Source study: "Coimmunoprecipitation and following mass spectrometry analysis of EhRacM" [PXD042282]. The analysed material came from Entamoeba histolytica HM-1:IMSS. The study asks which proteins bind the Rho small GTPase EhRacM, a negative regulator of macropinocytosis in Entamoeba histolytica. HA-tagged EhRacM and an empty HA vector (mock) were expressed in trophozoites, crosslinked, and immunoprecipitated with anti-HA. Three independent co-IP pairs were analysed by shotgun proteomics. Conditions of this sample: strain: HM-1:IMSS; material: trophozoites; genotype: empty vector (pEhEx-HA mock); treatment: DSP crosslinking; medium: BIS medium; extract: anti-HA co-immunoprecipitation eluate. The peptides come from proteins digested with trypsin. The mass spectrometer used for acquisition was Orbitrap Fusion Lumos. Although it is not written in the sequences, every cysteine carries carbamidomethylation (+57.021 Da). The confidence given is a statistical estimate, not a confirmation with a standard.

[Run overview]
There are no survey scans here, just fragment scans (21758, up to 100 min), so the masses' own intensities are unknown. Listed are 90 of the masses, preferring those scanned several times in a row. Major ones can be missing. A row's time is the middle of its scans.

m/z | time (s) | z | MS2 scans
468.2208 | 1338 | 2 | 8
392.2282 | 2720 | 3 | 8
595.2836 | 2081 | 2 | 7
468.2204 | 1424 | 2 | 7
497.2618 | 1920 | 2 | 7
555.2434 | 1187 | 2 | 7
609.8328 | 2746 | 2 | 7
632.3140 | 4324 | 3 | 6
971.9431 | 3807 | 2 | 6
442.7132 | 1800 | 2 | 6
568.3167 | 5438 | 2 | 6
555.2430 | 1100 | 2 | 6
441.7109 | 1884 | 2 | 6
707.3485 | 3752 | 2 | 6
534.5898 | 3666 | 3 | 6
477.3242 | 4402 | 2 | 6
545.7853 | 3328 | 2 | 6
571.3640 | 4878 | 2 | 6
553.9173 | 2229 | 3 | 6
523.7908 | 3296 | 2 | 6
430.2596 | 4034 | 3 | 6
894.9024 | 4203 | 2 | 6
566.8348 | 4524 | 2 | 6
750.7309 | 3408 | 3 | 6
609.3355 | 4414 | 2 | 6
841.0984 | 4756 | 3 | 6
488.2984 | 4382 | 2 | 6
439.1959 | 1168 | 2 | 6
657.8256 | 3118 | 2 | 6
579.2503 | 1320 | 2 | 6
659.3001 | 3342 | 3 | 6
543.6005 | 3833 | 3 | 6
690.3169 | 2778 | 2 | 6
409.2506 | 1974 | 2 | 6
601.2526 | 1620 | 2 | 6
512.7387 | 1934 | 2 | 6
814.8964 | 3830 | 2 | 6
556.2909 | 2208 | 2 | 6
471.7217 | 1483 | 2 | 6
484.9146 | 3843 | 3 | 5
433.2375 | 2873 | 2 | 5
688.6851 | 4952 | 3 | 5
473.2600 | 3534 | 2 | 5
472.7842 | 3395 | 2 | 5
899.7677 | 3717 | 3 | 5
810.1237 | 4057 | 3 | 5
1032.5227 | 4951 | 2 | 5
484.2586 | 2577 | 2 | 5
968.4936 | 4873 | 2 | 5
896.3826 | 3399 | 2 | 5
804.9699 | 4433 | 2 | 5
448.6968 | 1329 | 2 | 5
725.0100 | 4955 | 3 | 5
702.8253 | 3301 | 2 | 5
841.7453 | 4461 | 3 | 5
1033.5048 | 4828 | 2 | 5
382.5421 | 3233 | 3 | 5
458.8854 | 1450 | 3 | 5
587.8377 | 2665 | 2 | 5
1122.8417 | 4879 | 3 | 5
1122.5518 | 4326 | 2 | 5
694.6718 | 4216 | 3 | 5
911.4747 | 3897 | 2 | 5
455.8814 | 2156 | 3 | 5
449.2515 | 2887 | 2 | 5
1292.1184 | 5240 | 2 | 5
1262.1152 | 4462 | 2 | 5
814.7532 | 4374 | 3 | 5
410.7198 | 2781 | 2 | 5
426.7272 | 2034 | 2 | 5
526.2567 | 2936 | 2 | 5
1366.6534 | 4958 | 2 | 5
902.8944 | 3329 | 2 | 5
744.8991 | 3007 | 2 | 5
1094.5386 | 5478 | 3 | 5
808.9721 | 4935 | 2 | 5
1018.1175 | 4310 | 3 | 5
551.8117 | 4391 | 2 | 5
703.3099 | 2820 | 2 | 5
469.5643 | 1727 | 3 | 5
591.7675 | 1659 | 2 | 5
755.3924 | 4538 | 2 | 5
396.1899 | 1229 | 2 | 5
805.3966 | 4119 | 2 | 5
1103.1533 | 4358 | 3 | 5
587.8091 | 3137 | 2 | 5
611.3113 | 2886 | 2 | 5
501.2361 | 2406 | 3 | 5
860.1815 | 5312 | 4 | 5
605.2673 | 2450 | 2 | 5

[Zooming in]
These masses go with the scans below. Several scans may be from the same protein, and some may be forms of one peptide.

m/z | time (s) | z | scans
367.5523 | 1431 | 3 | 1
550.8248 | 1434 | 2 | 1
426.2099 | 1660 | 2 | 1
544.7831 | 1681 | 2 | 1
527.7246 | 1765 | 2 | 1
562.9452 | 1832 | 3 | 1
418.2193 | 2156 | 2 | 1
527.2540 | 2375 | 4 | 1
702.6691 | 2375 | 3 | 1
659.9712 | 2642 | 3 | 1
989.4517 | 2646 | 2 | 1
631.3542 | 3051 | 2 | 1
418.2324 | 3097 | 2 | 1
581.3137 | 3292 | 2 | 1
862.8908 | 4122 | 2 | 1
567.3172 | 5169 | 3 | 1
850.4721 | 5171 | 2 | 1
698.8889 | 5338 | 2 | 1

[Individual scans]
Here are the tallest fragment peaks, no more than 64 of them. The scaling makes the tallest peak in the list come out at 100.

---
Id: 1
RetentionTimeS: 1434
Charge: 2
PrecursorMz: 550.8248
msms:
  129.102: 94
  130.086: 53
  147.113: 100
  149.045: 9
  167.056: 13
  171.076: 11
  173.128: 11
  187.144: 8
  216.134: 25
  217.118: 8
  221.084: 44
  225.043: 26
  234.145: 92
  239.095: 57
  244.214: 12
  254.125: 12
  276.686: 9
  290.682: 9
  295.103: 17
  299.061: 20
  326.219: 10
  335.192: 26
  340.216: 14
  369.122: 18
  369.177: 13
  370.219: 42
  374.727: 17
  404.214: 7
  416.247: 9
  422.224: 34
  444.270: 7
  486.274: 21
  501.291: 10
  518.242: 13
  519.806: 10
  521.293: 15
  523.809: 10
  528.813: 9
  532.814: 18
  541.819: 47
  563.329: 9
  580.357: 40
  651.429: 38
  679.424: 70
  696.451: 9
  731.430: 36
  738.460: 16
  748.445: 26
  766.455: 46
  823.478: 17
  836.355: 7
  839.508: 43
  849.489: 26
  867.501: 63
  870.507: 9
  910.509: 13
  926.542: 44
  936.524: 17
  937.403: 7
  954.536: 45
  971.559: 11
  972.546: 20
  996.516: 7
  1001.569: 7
Peaks accounted for: y1+ at 147.113; y2+ at 234.145; y3+ at 335.192; y4+ at 422.224; y5+ at 521.293; y7+ at 731.430; y8++ at 444.270; y9+ at 1001.569; y9++ at 501.291; b3+ at 370.219; b5+ at 580.357; b5++ at 290.682; b6+ at 679.424; b6++ at 340.216; b7+ at 766.455; b8+ at 867.501; b9+ at 954.536; y1-H2O+ at 129.102; y1-NH3+ at 130.086; y2-H2O+ at 216.134; y2-NH3+ at 217.118; y4-H2O+ at 404.214; y8-NH3+ at 870.507; b5-NH3+ at 563.329; b7-H2O+ at 748.445; b7-H2O++ at 374.727; b8-H2O+ at 849.489; b9-H2O+ at 936.524; a6+ at 651.429; a7+ at 738.460; a8+ at 839.508; a9+ at 926.542; precursor-H2O++ at 541.819
Candidate sequences: {"VNRPIVSTSK": "very high, 99%"}
Source protein: 60S ribosomal protein L18, putative (EHI_079190, C4LXC8)

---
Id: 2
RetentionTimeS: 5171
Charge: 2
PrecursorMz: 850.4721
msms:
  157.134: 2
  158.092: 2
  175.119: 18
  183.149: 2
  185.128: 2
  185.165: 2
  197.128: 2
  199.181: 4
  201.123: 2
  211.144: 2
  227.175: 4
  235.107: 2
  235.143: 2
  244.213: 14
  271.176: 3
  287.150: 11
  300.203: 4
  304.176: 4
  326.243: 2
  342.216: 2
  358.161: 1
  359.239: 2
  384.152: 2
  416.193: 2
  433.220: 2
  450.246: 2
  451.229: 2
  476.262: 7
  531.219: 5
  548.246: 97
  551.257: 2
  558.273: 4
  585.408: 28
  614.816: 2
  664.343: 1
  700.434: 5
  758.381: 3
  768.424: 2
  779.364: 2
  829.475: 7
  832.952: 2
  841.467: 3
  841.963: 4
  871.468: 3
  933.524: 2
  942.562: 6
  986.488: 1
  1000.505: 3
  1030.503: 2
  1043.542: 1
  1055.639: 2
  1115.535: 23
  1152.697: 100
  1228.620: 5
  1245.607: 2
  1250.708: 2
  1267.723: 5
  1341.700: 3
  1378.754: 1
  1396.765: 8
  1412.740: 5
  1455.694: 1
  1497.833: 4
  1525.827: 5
Peaks accounted for: y1+ at 175.119; y3+ at 359.239; y5+ at 585.408; y6+ at 700.434; y7+ at 829.475; y8+ at 942.562; y9+ at 1055.639; y10+ at 1152.697; y11+ at 1267.723; y12+ at 1396.765; b2+ at 304.176; b3+ at 433.220; b4+ at 548.246; b6+ at 758.381; b7+ at 871.468; b8+ at 1000.505; b9+ at 1115.535; b9++ at 558.273; b10+ at 1228.620; b10++ at 614.816; b11+ at 1341.700; b12+ at 1412.740; b13+ at 1525.827; y1-NH3+ at 158.092; y2-NH3+ at 271.176; y3-NH3+ at 342.216; y11-NH3+ at 1250.708; y12-H2O+ at 1378.754; y13-NH3++ at 768.424; b2-NH3+ at 287.150; b3-NH3+ at 416.193; b4-NH3+ at 531.219; a13+ at 1497.833; precursor-H2O++ at 841.467; precursor-NH3++ at 841.963; int LA-CO at 157.134; int PL-CO at 183.149; int LA at 185.128; int LI-CO at 199.181; int PL at 211.144; int LI at 227.175; int IED at 358.161
Candidate sequences: {"FREDPLIEDLLALR": "very high, 99%"}
Source protein: Uncharacterized protein (EHI_088060, B1N405)

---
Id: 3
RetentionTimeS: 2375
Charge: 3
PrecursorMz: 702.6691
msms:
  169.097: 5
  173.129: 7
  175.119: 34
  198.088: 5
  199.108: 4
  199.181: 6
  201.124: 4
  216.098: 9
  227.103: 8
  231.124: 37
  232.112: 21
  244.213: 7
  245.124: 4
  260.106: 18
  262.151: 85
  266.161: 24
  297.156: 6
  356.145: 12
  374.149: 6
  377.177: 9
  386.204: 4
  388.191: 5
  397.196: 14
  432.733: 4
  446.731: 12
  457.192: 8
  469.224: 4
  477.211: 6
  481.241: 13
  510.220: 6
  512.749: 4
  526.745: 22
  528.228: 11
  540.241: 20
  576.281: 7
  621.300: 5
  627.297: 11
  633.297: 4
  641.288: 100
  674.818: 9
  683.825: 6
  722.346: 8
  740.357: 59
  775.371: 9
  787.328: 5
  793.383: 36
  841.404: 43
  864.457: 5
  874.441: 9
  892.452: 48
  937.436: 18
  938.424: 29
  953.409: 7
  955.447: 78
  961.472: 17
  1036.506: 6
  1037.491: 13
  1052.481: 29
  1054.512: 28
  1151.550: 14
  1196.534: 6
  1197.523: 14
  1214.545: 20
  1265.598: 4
Peaks accounted for: y1+ at 175.119; y2+ at 262.151; y3+ at 377.177; y4+ at 540.241; y5+ at 641.288; y6+ at 740.357; y7+ at 841.404; y8+ at 955.447; y9+ at 1054.512; y10+ at 1214.545; b2+ at 266.161; b5+ at 621.300; b6+ at 722.346; b7+ at 793.383; b7++ at 397.196; b8+ at 892.452; b8++ at 446.731; b9+ at 1052.481; b9++ at 526.745; b10+ at 1151.550; b10++ at 576.281; b11+ at 1265.598; b11++ at 633.297; b12++ at 683.825; y2-NH3+ at 245.124; y8-H2O+ at 937.436; y8-NH3+ at 938.424; y8-H2O++ at 469.224; y9-H2O+ at 1036.506; y9-NH3+ at 1037.491; y10-H2O+ at 1196.534; y10-NH3+ at 1197.523; b7-H2O+ at 775.371; b7-H2O++ at 388.191; b8-H2O+ at 874.441; b12-H2O++ at 674.818; a8+ at 864.457; int TV-CO at 173.129; int NT-H2O at 198.088; int PE-CO at 199.108; int TV at 201.124; int NT at 216.098; int PE at 227.103; int VC-CO at 232.112; int VC at 260.106; int PEE at 356.145; int CVN at 374.149; int PEET at 457.192; int PEETA at 528.228; int PEETAV at 627.297
Candidate sequences: {"KHPEETAVCVNTVTYDSR": "very high, 98%"}
Source protein: 60S ribosomal protein L18, putative (EHI_079190, C4LXC8)

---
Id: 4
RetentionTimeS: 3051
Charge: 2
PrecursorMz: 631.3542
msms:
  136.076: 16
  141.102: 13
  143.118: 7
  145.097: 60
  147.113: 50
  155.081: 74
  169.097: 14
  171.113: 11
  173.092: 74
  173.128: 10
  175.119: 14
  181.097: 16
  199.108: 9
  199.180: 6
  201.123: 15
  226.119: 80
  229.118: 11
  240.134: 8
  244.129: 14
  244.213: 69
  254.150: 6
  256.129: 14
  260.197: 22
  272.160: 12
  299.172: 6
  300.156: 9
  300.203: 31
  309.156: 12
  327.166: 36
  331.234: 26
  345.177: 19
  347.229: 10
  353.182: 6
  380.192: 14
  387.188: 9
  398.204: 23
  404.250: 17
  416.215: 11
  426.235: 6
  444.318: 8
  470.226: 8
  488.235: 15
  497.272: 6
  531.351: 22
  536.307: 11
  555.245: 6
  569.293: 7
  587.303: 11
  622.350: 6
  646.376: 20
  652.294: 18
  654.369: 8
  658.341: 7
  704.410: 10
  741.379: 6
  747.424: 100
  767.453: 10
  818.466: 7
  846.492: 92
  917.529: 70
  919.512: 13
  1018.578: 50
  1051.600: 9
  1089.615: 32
Peaks accounted for: y1+ at 147.113; y2+ at 260.197; y3+ at 331.234; y4+ at 444.318; y5+ at 531.351; y6+ at 646.376; y7+ at 747.424; y8+ at 846.492; y9+ at 917.529; y10+ at 1018.578; y11+ at 1089.615; b2+ at 173.092; b3+ at 244.129; b4+ at 345.177; b5+ at 416.215; y11-H2O++ at 536.307; b2-H2O+ at 155.081; b3-H2O+ at 226.119; b4-H2O+ at 327.166; b5-H2O+ at 398.204; b6-H2O+ at 497.272; a2+ at 145.097; precursor-H2O++ at 622.350; int AV-CO at 143.118; int AV at 171.113; int VT-CO at 173.128; int VT at 201.123; int TAV-H2O at 254.150; int TAV at 272.160; int AVTD at 387.188
Candidate sequences: {"ATATAVTDSIAIK": "very high, 99%"}
Source protein: LIM zinc finger domain containing protein (EHI_096420, C4LWF5)

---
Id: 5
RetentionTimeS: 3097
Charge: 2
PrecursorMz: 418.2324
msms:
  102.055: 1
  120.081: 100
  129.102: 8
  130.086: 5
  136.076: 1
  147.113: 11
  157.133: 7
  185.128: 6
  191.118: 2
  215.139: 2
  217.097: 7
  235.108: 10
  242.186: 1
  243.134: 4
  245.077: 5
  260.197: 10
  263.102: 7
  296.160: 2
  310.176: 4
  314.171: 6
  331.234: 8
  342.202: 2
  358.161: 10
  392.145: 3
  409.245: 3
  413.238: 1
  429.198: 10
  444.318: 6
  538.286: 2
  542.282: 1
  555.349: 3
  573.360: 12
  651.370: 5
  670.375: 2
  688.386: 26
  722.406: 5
Peaks accounted for: y1+ at 147.113; y2+ at 260.197; y3+ at 331.234; y4+ at 444.318; y5+ at 573.360; y6+ at 688.386; b2+ at 263.102; b3+ at 392.145; y1-H2O+ at 129.102; y1-NH3+ at 130.086; y2-H2O+ at 242.186; y5-H2O+ at 555.349; y6-H2O+ at 670.375; a2+ at 235.108; int LA-CO at 157.133; int LA at 185.128; int EL-CO at 215.139; int EL at 243.134; int DE at 245.077; int ELA-H2O at 296.160; int ELA at 314.171; int DEL at 358.161; int DELA at 429.198; E immonium at 102.055; F immonium at 120.081
Candidate sequences: {"FDELALK": "very high, 99%"}
Source protein: 60S ribosomal protein L18, putative (EHI_079190, C4LXC8)

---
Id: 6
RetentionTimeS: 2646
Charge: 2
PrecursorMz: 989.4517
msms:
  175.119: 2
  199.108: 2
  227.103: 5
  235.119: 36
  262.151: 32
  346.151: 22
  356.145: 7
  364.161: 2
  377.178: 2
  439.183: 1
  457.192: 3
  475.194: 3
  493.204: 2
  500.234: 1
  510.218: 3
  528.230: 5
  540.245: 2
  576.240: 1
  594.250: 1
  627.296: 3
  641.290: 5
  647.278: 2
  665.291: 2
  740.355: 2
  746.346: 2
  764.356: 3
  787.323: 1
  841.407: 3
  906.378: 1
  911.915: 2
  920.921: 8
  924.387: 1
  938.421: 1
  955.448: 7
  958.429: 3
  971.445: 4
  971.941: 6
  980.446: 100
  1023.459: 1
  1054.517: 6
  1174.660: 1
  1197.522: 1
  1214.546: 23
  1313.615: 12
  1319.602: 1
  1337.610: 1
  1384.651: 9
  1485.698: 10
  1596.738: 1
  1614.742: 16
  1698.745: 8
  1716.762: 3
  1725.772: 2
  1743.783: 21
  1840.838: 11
Compared with scan 3, the neutral mass is about 128.10 Da lighter. The peaks in common include scan 3's y3+, y4+, y5+, y6+, y7+, y8+, y9+ and y10+. Moved by the same mass: scan 3's b5+ to 493.204 (b4+ here), b6+ to 594.250 (b5+ here), b7+ to 665.291 (b6+ here), b8+ to 764.356 (b7+ here), b9+ to 924.387 (b8+ here).
Peaks accounted for: y1+ at 175.119; y2+ at 262.151; y3+ at 377.178; y4+ at 540.245; y5+ at 641.290; y6+ at 740.355; y7+ at 841.407; y8+ at 955.448; y9+ at 1054.517; y10+ at 1214.546; y11+ at 1313.615; y12+ at 1384.651; y13+ at 1485.698; y14+ at 1614.742; y15+ at 1743.783; y16+ at 1840.838; y16++ at 920.921; b2+ at 235.119; b3+ at 364.161; b4+ at 493.204; b5+ at 594.250; b6+ at 665.291; b7+ at 764.356; b8+ at 924.387; b9+ at 1023.459; b12+ at 1337.610; b15+ at 1716.762; y8-NH3+ at 938.421; y10-NH3+ at 1197.522; y14-H2O+ at 1596.738; y15-H2O+ at 1725.772; y16-H2O++ at 911.915; b3-H2O+ at 346.151; b4-H2O+ at 475.194; b5-H2O+ at 576.240; b6-H2O+ at 647.278; b7-H2O+ at 746.346; b8-H2O+ at 906.378; b12-H2O+ at 1319.602; b15-H2O+ at 1698.745; precursor-H2O++ at 980.446; int PE-CO at 199.108; int PE at 227.103; int PEE at 356.145; int PEET at 457.192; int PEETA at 528.230; int PEETAV at 627.296
Candidate sequences: {"HPEETAVCVNTVTYDSR": "very high, 99%"}
Source protein: 60S ribosomal protein L18, putative (EHI_079190, C4LXC8)

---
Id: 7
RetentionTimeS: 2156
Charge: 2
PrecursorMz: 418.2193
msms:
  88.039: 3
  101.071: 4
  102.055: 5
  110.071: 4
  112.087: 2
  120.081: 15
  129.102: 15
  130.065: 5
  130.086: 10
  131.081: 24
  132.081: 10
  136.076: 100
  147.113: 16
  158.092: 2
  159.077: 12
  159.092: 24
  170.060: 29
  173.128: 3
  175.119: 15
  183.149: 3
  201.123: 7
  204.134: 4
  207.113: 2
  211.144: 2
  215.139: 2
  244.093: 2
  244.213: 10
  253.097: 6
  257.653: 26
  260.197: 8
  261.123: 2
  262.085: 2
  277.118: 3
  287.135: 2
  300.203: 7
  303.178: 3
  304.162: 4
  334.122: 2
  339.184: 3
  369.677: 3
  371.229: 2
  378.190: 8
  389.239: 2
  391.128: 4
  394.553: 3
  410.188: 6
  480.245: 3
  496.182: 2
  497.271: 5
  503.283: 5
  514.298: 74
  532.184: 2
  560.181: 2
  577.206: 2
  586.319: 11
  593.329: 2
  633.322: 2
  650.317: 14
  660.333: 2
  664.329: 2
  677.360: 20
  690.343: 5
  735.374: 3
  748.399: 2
Peaks accounted for: y1+ at 175.119; y2+ at 304.162; y4+ at 514.298; y4++ at 257.653; y5+ at 677.360; y5++ at 339.184; y6+ at 748.399; b2+ at 159.077; y1-NH3+ at 158.092; y2-NH3+ at 287.135; y4-NH3+ at 497.271; y5-NH3+ at 660.333; a2+ at 131.081; int PL-CO at 183.149; int PL at 211.144; int YP at 261.123; E immonium at 102.055; R-NH3 immonium at 112.087; Y immonium at 136.076
Candidate sequences: {"SAYPLER": "very high, 98%"}
Source protein: LIM zinc finger domain containing protein (EHI_096420, C4LWF5)

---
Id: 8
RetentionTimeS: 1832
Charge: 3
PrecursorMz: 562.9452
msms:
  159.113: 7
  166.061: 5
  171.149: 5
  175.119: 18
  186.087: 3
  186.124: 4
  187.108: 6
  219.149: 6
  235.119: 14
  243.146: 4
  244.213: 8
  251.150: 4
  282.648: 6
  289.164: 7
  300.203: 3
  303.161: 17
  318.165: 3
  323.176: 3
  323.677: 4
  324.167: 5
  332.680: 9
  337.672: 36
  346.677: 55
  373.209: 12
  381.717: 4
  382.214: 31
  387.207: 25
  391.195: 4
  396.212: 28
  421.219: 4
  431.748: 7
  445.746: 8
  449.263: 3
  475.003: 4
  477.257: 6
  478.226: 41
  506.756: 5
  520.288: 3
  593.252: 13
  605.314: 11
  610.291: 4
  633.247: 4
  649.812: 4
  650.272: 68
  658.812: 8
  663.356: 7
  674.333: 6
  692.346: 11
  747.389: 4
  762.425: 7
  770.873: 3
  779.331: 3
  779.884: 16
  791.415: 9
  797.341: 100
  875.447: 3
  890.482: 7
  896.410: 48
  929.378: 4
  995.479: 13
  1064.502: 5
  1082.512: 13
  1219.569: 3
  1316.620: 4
Peaks accounted for: y1+ at 175.119; y3+ at 391.195; y4+ at 478.226; y5+ at 593.252; y6+ at 650.272; y7+ at 797.341; y8+ at 896.410; y9+ at 995.479; y10+ at 1082.512; y11+ at 1219.569; y11++ at 610.291; y12+ at 1316.620; y12++ at 658.812; y15++ at 779.884; b3+ at 186.087; b7+ at 605.314; b7++ at 303.161; b8+ at 692.346; b8++ at 346.677; b9+ at 791.415; b9++ at 396.212; b10+ at 890.482; b10++ at 445.746; y6-NH3+ at 633.247; y7-H2O+ at 779.331; y10-H2O+ at 1064.502; y12-H2O++ at 649.812; y15-H2O++ at 770.873; b8-H2O+ at 674.333; b8-H2O++ at 337.672; b9-H2O++ at 387.207; int SV-CO at 159.113; int GK at 186.124; int SV at 187.108; int PH at 235.119; int GGK at 243.146; int HSV at 324.167; int PHSV at 421.219; int PHSVV at 520.288
Candidate sequences: {"GAGGKPHSVVFGDSSER": "very high, 99%"}
Source protein: LIM zinc finger domain containing protein (EHI_096420, C4LWF5)

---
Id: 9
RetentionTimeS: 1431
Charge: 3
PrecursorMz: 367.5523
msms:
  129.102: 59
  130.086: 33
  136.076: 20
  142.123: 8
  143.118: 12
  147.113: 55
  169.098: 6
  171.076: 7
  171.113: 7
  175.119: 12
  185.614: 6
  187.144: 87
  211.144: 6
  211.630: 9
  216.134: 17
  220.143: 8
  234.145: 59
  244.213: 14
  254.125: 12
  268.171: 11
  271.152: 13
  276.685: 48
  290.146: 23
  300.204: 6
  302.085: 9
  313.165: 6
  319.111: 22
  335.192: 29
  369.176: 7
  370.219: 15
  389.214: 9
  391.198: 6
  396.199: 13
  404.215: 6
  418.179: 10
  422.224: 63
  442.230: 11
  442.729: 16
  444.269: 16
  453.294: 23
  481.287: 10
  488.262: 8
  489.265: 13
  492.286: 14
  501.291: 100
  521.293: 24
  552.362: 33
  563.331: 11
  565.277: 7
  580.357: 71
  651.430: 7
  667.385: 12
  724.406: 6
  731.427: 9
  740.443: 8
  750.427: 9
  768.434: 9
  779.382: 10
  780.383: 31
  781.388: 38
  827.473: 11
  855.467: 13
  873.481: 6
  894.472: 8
The same neutral mass as scan 1, in a different charge state and at about the same time. Recurring here: that scan's y1+, y2+, y3+, y4+, y5+, y7+, y8++ and y9++.
Peaks accounted for: y1+ at 147.113; y2+ at 234.145; y3+ at 335.192; y4+ at 422.224; y5+ at 521.293; y7+ at 731.427; y8++ at 444.269; y9++ at 501.291; b3+ at 370.219; b3++ at 185.614; b5+ at 580.357; y1-H2O+ at 129.102; y1-NH3+ at 130.086; y2-H2O+ at 216.134; y4-H2O+ at 404.215; y9-H2O++ at 492.286; b5-NH3+ at 563.331; a5+ at 552.362; int PI at 211.144; int NR at 271.152; int NRPI at 481.287
Candidate sequences: {"VNRPIVSTSK": "very high, 99%"}
Source protein: 60S ribosomal protein L18, putative (EHI_079190, C4LXC8)

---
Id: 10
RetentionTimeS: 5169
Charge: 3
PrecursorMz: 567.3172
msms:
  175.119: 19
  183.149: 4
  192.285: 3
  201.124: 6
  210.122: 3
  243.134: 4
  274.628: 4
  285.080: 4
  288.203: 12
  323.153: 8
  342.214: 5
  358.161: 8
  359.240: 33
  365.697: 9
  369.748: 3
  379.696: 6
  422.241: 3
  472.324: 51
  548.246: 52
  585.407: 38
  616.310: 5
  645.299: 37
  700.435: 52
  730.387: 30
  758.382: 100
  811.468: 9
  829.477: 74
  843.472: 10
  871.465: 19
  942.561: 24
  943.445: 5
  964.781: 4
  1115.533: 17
Same neutral mass as scan 2, at another charge and at about the same time. Recurring here: that scan's b7+, b9+, y1+, y3+, y5+, y6+, y7+ and y8+.
Peaks accounted for: y1+ at 175.119; y2+ at 288.203; y3+ at 359.240; y4+ at 472.324; y5+ at 585.407; y6+ at 700.435; y7+ at 829.477; y8+ at 942.561; b4+ at 548.246; b4++ at 274.628; b5+ at 645.299; b5++ at 323.153; b6+ at 758.382; b6++ at 379.696; b7+ at 871.465; b9+ at 1115.533; y3-NH3+ at 342.214; y7-H2O+ at 811.468; a6+ at 730.387; a7+ at 843.472; int IE at 243.134; int IED at 358.161
Candidate sequences: {"FREDPLIEDLLALR": "very high, 99%"}
Source protein: Uncharacterized protein (EHI_088060, B1N405)

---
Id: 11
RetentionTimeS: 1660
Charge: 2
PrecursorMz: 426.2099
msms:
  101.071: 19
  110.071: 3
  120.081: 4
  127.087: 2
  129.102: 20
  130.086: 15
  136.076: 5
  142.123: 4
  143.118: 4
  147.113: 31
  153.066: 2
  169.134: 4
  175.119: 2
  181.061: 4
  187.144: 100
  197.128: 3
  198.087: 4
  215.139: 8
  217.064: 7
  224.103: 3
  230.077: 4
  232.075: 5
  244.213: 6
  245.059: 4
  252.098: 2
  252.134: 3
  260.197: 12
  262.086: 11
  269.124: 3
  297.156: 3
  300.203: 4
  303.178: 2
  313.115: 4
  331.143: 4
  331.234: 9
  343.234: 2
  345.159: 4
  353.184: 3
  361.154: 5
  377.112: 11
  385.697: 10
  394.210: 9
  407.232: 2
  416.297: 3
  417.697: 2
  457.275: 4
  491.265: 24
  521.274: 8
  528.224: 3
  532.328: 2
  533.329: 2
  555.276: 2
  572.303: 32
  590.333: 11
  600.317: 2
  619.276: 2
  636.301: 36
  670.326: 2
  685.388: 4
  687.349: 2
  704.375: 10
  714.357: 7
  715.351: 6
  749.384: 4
Peaks accounted for: y1+ at 147.113; y2+ at 260.197; y3+ at 331.234; y4+ at 491.265; y5+ at 590.333; y6+ at 704.375; b2+ at 262.086; b3+ at 361.154; y1-H2O+ at 129.102; y1-NH3+ at 130.086; y6-NH3+ at 687.349; b2-CH4SO+ at 198.087; b2-NH3+ at 245.059; b3-CH4SO+ at 297.156; b5-CH4SO+ at 528.224; precursor-CH4SO++ at 394.210; precursor-NH3++ at 417.697; int VCA at 331.143; int CAL at 345.159
Candidate sequences: {"M[+15.9949]NVCALK": "very high, 99%"}
Source protein: 60S ribosomal protein L18, putative (EHI_079190, C4LXC8)
Probable second peptide in the scan: TIDNM[+15.9949]LK, 2+, precursor 425.72. Ions: b2+ at 215.139; y3+ at 407.232; y4+ at 521.274; y5+ at 636.301; y6+ at 749.384

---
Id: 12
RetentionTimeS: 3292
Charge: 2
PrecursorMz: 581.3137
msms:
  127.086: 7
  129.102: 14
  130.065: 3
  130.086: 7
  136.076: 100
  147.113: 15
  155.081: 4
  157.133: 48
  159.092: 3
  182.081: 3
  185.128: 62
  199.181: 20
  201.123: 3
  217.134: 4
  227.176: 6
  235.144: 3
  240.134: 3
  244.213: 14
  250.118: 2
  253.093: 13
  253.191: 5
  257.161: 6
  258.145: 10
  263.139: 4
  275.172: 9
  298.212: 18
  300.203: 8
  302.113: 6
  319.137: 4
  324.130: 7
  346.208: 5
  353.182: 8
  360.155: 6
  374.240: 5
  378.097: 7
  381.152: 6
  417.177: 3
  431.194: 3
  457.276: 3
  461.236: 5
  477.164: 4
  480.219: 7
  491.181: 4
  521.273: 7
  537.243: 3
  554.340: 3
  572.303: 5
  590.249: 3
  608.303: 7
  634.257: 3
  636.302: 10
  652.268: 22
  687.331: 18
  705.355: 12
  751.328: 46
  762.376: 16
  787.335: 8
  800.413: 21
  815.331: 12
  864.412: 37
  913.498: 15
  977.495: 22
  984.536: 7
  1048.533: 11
Peaks accounted for: y1+ at 147.113; y2+ at 275.172; y3+ at 374.240; y4+ at 521.273; y5+ at 636.302; y6+ at 751.328; y7+ at 864.412; y8+ at 977.495; y9+ at 1048.533; b2+ at 185.128; b3+ at 298.212; y1-H2O+ at 129.102; y1-NH3+ at 130.086; y2-H2O+ at 257.161; y2-NH3+ at 258.145; y4-CH4SO+ at 457.276; y6-CH4SO+ at 687.331; y7-CH4SO+ at 800.413; y8-CH4SO+ at 913.498; y9-CH4SO+ at 984.536; a2+ at 157.133; precursor-H2O++ at 572.303; int LL-CO at 199.181; int LL at 227.176; int DDM[+15.9949] at 378.097; int DDM[+15.9949]V at 477.164; int LDDM[+15.9949] at 491.181
Candidate sequences: {"LALLDDM[+15.9949]VQK": "very high, 99%"}
Source protein: Uncharacterized protein (EHI_088060, B1N405)
Probable second peptide in the scan: DHAGVGDYYGPFDAQK, 3+, precursor 580.59. Ions: b2+ at 253.093; b3+ at 324.130; y3+ at 346.208; b4+ at 381.152; y4+ at 461.236; b5+ at 480.219; b6+ at 537.243; y5+ at 608.303; b7+ at 652.268; y6+ at 705.355; y7+ at 762.376; b8+ at 815.331

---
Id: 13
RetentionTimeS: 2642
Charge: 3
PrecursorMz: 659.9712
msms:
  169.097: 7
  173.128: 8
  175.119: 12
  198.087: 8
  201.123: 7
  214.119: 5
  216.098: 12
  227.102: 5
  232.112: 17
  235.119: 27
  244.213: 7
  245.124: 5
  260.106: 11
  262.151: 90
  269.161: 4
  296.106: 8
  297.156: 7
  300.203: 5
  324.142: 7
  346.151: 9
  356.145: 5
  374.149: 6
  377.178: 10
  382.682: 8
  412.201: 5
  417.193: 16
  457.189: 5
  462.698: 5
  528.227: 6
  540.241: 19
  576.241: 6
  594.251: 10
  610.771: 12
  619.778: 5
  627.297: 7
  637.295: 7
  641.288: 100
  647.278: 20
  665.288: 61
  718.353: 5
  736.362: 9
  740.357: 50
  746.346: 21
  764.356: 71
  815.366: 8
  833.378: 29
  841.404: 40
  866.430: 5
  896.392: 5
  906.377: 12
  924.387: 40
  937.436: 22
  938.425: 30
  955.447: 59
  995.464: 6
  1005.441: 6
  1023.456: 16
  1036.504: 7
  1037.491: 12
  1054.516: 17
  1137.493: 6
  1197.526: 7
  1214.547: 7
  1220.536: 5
The same neutral mass as scan 6, in a different charge state and at about the same time. Recurring here: that scan's y3+, y4+, y5+, y6+, y7+, y8+, y9+ and y10+.
Peaks accounted for: y1+ at 175.119; y2+ at 262.151; y3+ at 377.178; y4+ at 540.241; y5+ at 641.288; y6+ at 740.357; y7+ at 841.404; y8+ at 955.447; y9+ at 1054.516; y10+ at 1214.547; b2+ at 235.119; b5+ at 594.251; b6+ at 665.288; b7+ at 764.356; b7++ at 382.682; b8+ at 924.387; b8++ at 462.698; b9+ at 1023.456; b10+ at 1137.493; b11++ at 619.778; y2-NH3+ at 245.124; y7-H2O++ at 412.201; y8-H2O+ at 937.436; y8-NH3+ at 938.425; y9-H2O+ at 1036.504; y9-NH3+ at 1037.491; y10-NH3+ at 1197.526; b3-H2O+ at 346.151; b5-H2O+ at 576.241; b6-H2O+ at 647.278; b6-H2O++ at 324.142; b7-H2O+ at 746.346; b8-H2O+ at 906.377; b9-H2O+ at 1005.441; b11-H2O+ at 1220.536; b11-H2O++ at 610.771; a6+ at 637.295; a7+ at 736.362; a8+ at 896.392; a9+ at 995.464; int TV-CO at 173.128; int NT-H2O at 198.087; int TV at 201.123; int VN at 214.119; int NT at 216.098; int PE at 227.102; int VC-CO at 232.112; int VC at 260.106; int PEE at 356.145; int CVN at 374.149; int PEET at 457.189; int PEETA at 528.227; int PEETAV at 627.297
Candidate sequences: {"HPEETAVCVNTVTYDSR": "very high, 99%"}
Source protein: 60S ribosomal protein L18, putative (EHI_079190, C4LXC8)

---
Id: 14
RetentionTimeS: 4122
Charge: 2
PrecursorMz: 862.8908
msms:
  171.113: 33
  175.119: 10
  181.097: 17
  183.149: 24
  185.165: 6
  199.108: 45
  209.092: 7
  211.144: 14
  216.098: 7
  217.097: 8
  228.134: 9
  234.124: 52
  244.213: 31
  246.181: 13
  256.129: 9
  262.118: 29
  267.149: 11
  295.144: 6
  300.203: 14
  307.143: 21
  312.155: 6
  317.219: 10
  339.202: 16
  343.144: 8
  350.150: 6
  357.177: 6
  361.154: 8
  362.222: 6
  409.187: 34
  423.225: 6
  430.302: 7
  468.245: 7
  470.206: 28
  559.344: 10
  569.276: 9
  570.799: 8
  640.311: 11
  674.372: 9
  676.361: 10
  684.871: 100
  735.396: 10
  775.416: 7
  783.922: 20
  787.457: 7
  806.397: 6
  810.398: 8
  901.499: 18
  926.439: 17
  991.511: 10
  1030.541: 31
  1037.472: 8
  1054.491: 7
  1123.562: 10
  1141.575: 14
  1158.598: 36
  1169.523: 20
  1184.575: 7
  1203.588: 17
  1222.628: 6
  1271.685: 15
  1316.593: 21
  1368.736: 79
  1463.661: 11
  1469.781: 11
Peaks accounted for: y2+ at 307.143; y3+ at 470.206; y4+ at 569.276; y5+ at 640.311; y8+ at 926.439; y9+ at 1054.491; y10+ at 1169.523; y11+ at 1316.593; y12+ at 1463.661; b2+ at 262.118; b3+ at 409.187; y9-NH3+ at 1037.472; a2+ at 234.124
Candidate sequences: {"NFFFDQGTQAVYCK": "very high, 99%"}
Source protein: LIM zinc finger domain containing protein (EHI_096420, C4LWF5)
Probable second peptide in the scan: SAPTPLQENLDELAVK, 2+, precursor 862.96. Ions: y2+ at 246.181; b3+ at 256.129; y3+ at 317.219; b4+ at 357.177; y4+ at 430.302; y5+ at 559.344; y6+ at 674.372; y7+ at 787.457; y8+ at 901.499; y9+ at 1030.541; y10+ at 1158.598; y11+ at 1271.685; y12+ at 1368.736; y13+ at 1469.781

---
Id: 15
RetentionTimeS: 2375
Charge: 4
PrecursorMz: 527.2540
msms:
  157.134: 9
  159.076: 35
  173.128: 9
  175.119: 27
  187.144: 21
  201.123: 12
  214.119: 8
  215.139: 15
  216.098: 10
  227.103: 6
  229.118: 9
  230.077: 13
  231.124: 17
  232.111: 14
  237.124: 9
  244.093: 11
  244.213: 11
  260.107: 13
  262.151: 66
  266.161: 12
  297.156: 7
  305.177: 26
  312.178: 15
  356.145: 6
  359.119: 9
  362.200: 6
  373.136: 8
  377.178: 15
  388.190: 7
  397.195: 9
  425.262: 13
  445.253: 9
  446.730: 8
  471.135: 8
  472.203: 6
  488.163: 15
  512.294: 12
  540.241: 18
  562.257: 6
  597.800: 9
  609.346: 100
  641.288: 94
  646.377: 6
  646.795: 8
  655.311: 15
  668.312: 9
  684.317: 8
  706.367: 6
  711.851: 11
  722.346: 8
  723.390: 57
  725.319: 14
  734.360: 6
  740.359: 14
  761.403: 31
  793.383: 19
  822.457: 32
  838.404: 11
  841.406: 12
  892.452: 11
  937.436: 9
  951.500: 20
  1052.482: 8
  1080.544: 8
Same neutral mass as scan 3, in a different charge state and at about the same time. The peaks in common include that scan's b9+, y1+, y2+, y3+, y4+, y5+, y6+ and y7+.
Peaks accounted for: y1+ at 175.119; y2+ at 262.151; y3+ at 377.178; y4+ at 540.241; y5+ at 641.288; y6+ at 740.359; y7+ at 841.406; b2+ at 266.161; b6+ at 722.346; b7+ at 793.383; b7++ at 397.195; b8+ at 892.452; b8++ at 446.730; b9+ at 1052.482; y8-H2O+ at 937.436; y12-NH3++ at 684.317; b7-H2O++ at 388.190; int PEE at 356.145
Candidate sequences: {"KHPEETAVCVNTVTYDSR": "very high, 99%"}
Source protein: 60S ribosomal protein L18, putative (EHI_079190, C4LXC8)
Probable second peptide in the scan: SAIDNEEVNPSLHR, 3+, precursor 527.59. Ions: b2+ at 159.076; y2+ at 312.178; y3+ at 425.262; y4+ at 512.294; y5+ at 609.346; y6+ at 723.390; y7+ at 822.457; y8+ at 951.500; y9+ at 1080.544

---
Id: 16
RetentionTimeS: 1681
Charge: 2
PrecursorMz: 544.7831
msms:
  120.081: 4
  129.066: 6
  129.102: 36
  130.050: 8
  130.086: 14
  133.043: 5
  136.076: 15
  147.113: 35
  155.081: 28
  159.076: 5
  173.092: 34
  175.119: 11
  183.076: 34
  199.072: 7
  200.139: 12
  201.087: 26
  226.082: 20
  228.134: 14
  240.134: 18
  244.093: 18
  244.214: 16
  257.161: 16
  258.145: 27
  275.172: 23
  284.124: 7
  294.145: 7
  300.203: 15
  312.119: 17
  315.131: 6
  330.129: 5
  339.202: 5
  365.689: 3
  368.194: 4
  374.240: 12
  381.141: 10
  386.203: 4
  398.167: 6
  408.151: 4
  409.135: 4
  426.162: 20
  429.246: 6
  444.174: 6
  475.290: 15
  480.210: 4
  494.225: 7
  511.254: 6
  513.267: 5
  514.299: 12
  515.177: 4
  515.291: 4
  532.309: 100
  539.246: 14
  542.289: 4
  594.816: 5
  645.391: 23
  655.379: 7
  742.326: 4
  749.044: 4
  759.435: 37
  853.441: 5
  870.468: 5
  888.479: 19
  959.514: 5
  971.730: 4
Peaks accounted for: y1+ at 147.113; y2+ at 275.172; y3+ at 374.240; y4+ at 475.290; y5+ at 532.309; y6+ at 645.391; y7+ at 759.435; y8+ at 888.479; y9+ at 959.514; b2+ at 201.087; b3+ at 330.129; b4+ at 444.174; y1-H2O+ at 129.102; y1-NH3+ at 130.086; y2-H2O+ at 257.161; y2-NH3+ at 258.145; y5-H2O+ at 514.299; y8-H2O+ at 870.468; b2-H2O+ at 183.076; b3-H2O+ at 312.119; b4-H2O+ at 426.162; b5-H2O+ at 539.246; a2+ at 173.092; int GT at 159.076; int NI-CO at 200.139; int EN-H2O at 226.082; int NI at 228.134; int EN at 244.093; int AEN at 315.131; int NIGT at 386.203
Candidate sequences: {"EAENIGTVQK": "very high, 99%"}
Source protein: LIM zinc finger domain containing protein (EHI_096420, C4LWF5)

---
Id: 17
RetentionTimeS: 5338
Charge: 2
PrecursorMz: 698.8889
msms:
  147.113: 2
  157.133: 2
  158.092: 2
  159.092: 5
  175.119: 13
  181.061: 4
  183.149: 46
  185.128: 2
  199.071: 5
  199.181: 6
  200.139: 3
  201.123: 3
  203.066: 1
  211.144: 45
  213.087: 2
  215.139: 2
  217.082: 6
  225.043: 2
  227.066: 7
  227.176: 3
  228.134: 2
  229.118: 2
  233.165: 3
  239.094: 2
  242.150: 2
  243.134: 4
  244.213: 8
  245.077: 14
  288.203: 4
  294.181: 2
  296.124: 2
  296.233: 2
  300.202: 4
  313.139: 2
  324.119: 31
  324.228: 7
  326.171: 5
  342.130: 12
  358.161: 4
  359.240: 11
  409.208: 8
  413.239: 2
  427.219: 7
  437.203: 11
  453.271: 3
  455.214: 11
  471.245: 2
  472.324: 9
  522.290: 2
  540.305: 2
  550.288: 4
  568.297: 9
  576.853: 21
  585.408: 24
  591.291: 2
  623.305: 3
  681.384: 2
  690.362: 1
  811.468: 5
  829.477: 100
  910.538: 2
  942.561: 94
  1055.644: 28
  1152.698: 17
Against scan 2, the neutral mass is about 303.17 Da lighter. The peaks in common include that scan's y1+, y3+, y5+, y7+, y8+, y9+ and y10+. Shifted by that mass: scan 2's b4+ to 245.077 (b2+ here), b6+ to 455.214 (b4+ here), b7+ to 568.297 (b5+ here).
Peaks accounted for: y1+ at 175.119; y2+ at 288.203; y3+ at 359.240; y4+ at 472.324; y5+ at 585.408; y7+ at 829.477; y8+ at 942.561; y9+ at 1055.644; y10+ at 1152.698; y10++ at 576.853; b2+ at 245.077; b3+ at 342.130; b4+ at 455.214; b5+ at 568.297; y1-NH3+ at 158.092; y7-H2O+ at 811.468; b2-H2O+ at 227.066; b3-H2O+ at 324.119; b4-H2O+ at 437.203; b5-H2O+ at 550.288; a2+ at 217.082; a4+ at 427.219; a5+ at 540.305; int LA-CO at 157.133; int PL-CO at 183.149; int LA at 185.128; int LI-CO at 199.181; int DL-CO at 201.123; int PL at 211.144; int DP at 213.087; int IE-CO at 215.139; int LI at 227.176; int DL at 229.118; int IE at 243.134; int PLI at 324.228; int DPL at 326.171; int IED at 358.161; int DLLA at 413.239; int PLIE at 453.271; int LIED at 471.245; int PLIEDL at 681.384
Candidate sequences: {"EDPLIEDLLALR": "very high, 99%"}
Source protein: Uncharacterized protein (EHI_088060, B1N405)

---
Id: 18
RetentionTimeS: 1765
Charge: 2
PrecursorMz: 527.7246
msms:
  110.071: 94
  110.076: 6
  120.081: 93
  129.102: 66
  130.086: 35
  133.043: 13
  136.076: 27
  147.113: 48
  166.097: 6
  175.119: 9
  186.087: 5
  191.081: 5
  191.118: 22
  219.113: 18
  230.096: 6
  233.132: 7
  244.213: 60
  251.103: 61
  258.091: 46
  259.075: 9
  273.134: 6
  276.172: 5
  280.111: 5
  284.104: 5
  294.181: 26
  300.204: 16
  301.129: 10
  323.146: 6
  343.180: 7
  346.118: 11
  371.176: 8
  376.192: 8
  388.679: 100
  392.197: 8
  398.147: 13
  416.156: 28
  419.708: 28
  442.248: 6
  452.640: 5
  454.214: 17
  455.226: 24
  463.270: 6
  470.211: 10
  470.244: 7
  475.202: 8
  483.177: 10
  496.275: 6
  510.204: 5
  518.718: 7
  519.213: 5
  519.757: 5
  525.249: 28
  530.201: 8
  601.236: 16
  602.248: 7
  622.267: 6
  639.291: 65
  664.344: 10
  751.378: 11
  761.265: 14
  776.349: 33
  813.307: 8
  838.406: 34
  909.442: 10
Peaks accounted for: y1+ at 147.113; y2+ at 294.181; y3+ at 454.214; y4+ at 525.249; y5+ at 639.291; y6+ at 776.349; y6++ at 388.679; y7++ at 470.211; b3+ at 416.156; b4+ at 530.201; b5+ at 601.236; b6+ at 761.265; y1-H2O+ at 129.102; y1-NH3+ at 130.086; y2-H2O+ at 276.172; y5-NH3+ at 622.267; b3-H2O+ at 398.147; a2+ at 251.103; precursor-H2O++ at 518.718; precursor-NH3++ at 519.213; int NA at 186.087; int YH-CO at 273.134; int YH at 301.129; int HNA at 323.146; int NAC at 346.118; int HNAC at 483.177; H immonium at 110.071; F immonium at 120.081; C(cam) immonium at 133.043; Y immonium at 136.076
Candidate sequences: {"DYHNACFK": "very high, 99%"}
Source protein: LIM zinc finger domain containing protein (EHI_096420, C4LWF5)

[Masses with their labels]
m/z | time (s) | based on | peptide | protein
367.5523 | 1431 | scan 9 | VNRPIVSTSK | 60S ribosomal protein L18, putative (C4LXC8)
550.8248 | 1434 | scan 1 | VNRPIVSTSK | 60S ribosomal protein L18, putative (C4LXC8)
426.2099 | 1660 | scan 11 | M[+15.9949]NVCALK | 60S ribosomal protein L18, putative (C4LXC8)
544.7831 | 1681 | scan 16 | EAENIGTVQK | LIM zinc finger domain containing protein (C4LWF5)
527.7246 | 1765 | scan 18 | DYHNACFK | LIM zinc finger domain containing protein (C4LWF5)
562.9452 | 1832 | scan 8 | GAGGKPHSVVFGDSSER | LIM zinc finger domain containing protein (C4LWF5)
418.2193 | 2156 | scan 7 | SAYPLER | LIM zinc finger domain containing protein (C4LWF5)
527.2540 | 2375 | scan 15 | KHPEETAVCVNTVTYDSR | 60S ribosomal protein L18, putative (C4LXC8)
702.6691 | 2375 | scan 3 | KHPEETAVCVNTVTYDSR | 60S ribosomal protein L18, putative (C4LXC8)
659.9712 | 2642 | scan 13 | HPEETAVCVNTVTYDSR | 60S ribosomal protein L18, putative (C4LXC8)
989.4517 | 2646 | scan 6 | HPEETAVCVNTVTYDSR | 60S ribosomal protein L18, putative (C4LXC8)
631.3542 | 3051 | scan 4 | ATATAVTDSIAIK | LIM zinc finger domain containing protein (C4LWF5)
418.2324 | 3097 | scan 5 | FDELALK | 60S ribosomal protein L18, putative (C4LXC8)
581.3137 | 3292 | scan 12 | LALLDDM[+15.9949]VQK | Uncharacterized protein (B1N405)
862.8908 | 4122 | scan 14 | NFFFDQGTQAVYCK | LIM zinc finger domain containing protein (C4LWF5)
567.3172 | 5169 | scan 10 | FREDPLIEDLLALR | Uncharacterized protein (B1N405)
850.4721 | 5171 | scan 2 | FREDPLIEDLLALR | Uncharacterized protein (B1N405)
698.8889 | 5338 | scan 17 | EDPLIEDLLALR | Uncharacterized protein (B1N405)

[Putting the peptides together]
- Scans 1, 3, 5, 6, 9, 11, 13 and 15: 5 peptides of 60S ribosomal protein L18, putative (EHI_079190, C4LXC8). These scans cover residues 56-65, 72-89, 95-101 and 120-126 of its 168 residues.
- Scans 2, 10, 12 and 17: 3 peptides of Uncharacterized protein (EHI_088060, B1N405). These scans cover residues 80-89 and 105-118 of its 150 residues.
- Scans 4, 7, 8, 14, 16 and 18: 6 peptides of LIM zinc finger domain containing protein (EHI_096420, C4LWF5). These scans cover residues 12-18, 25-32, 44-57, 63-75 and 84-110 of its 145 residues.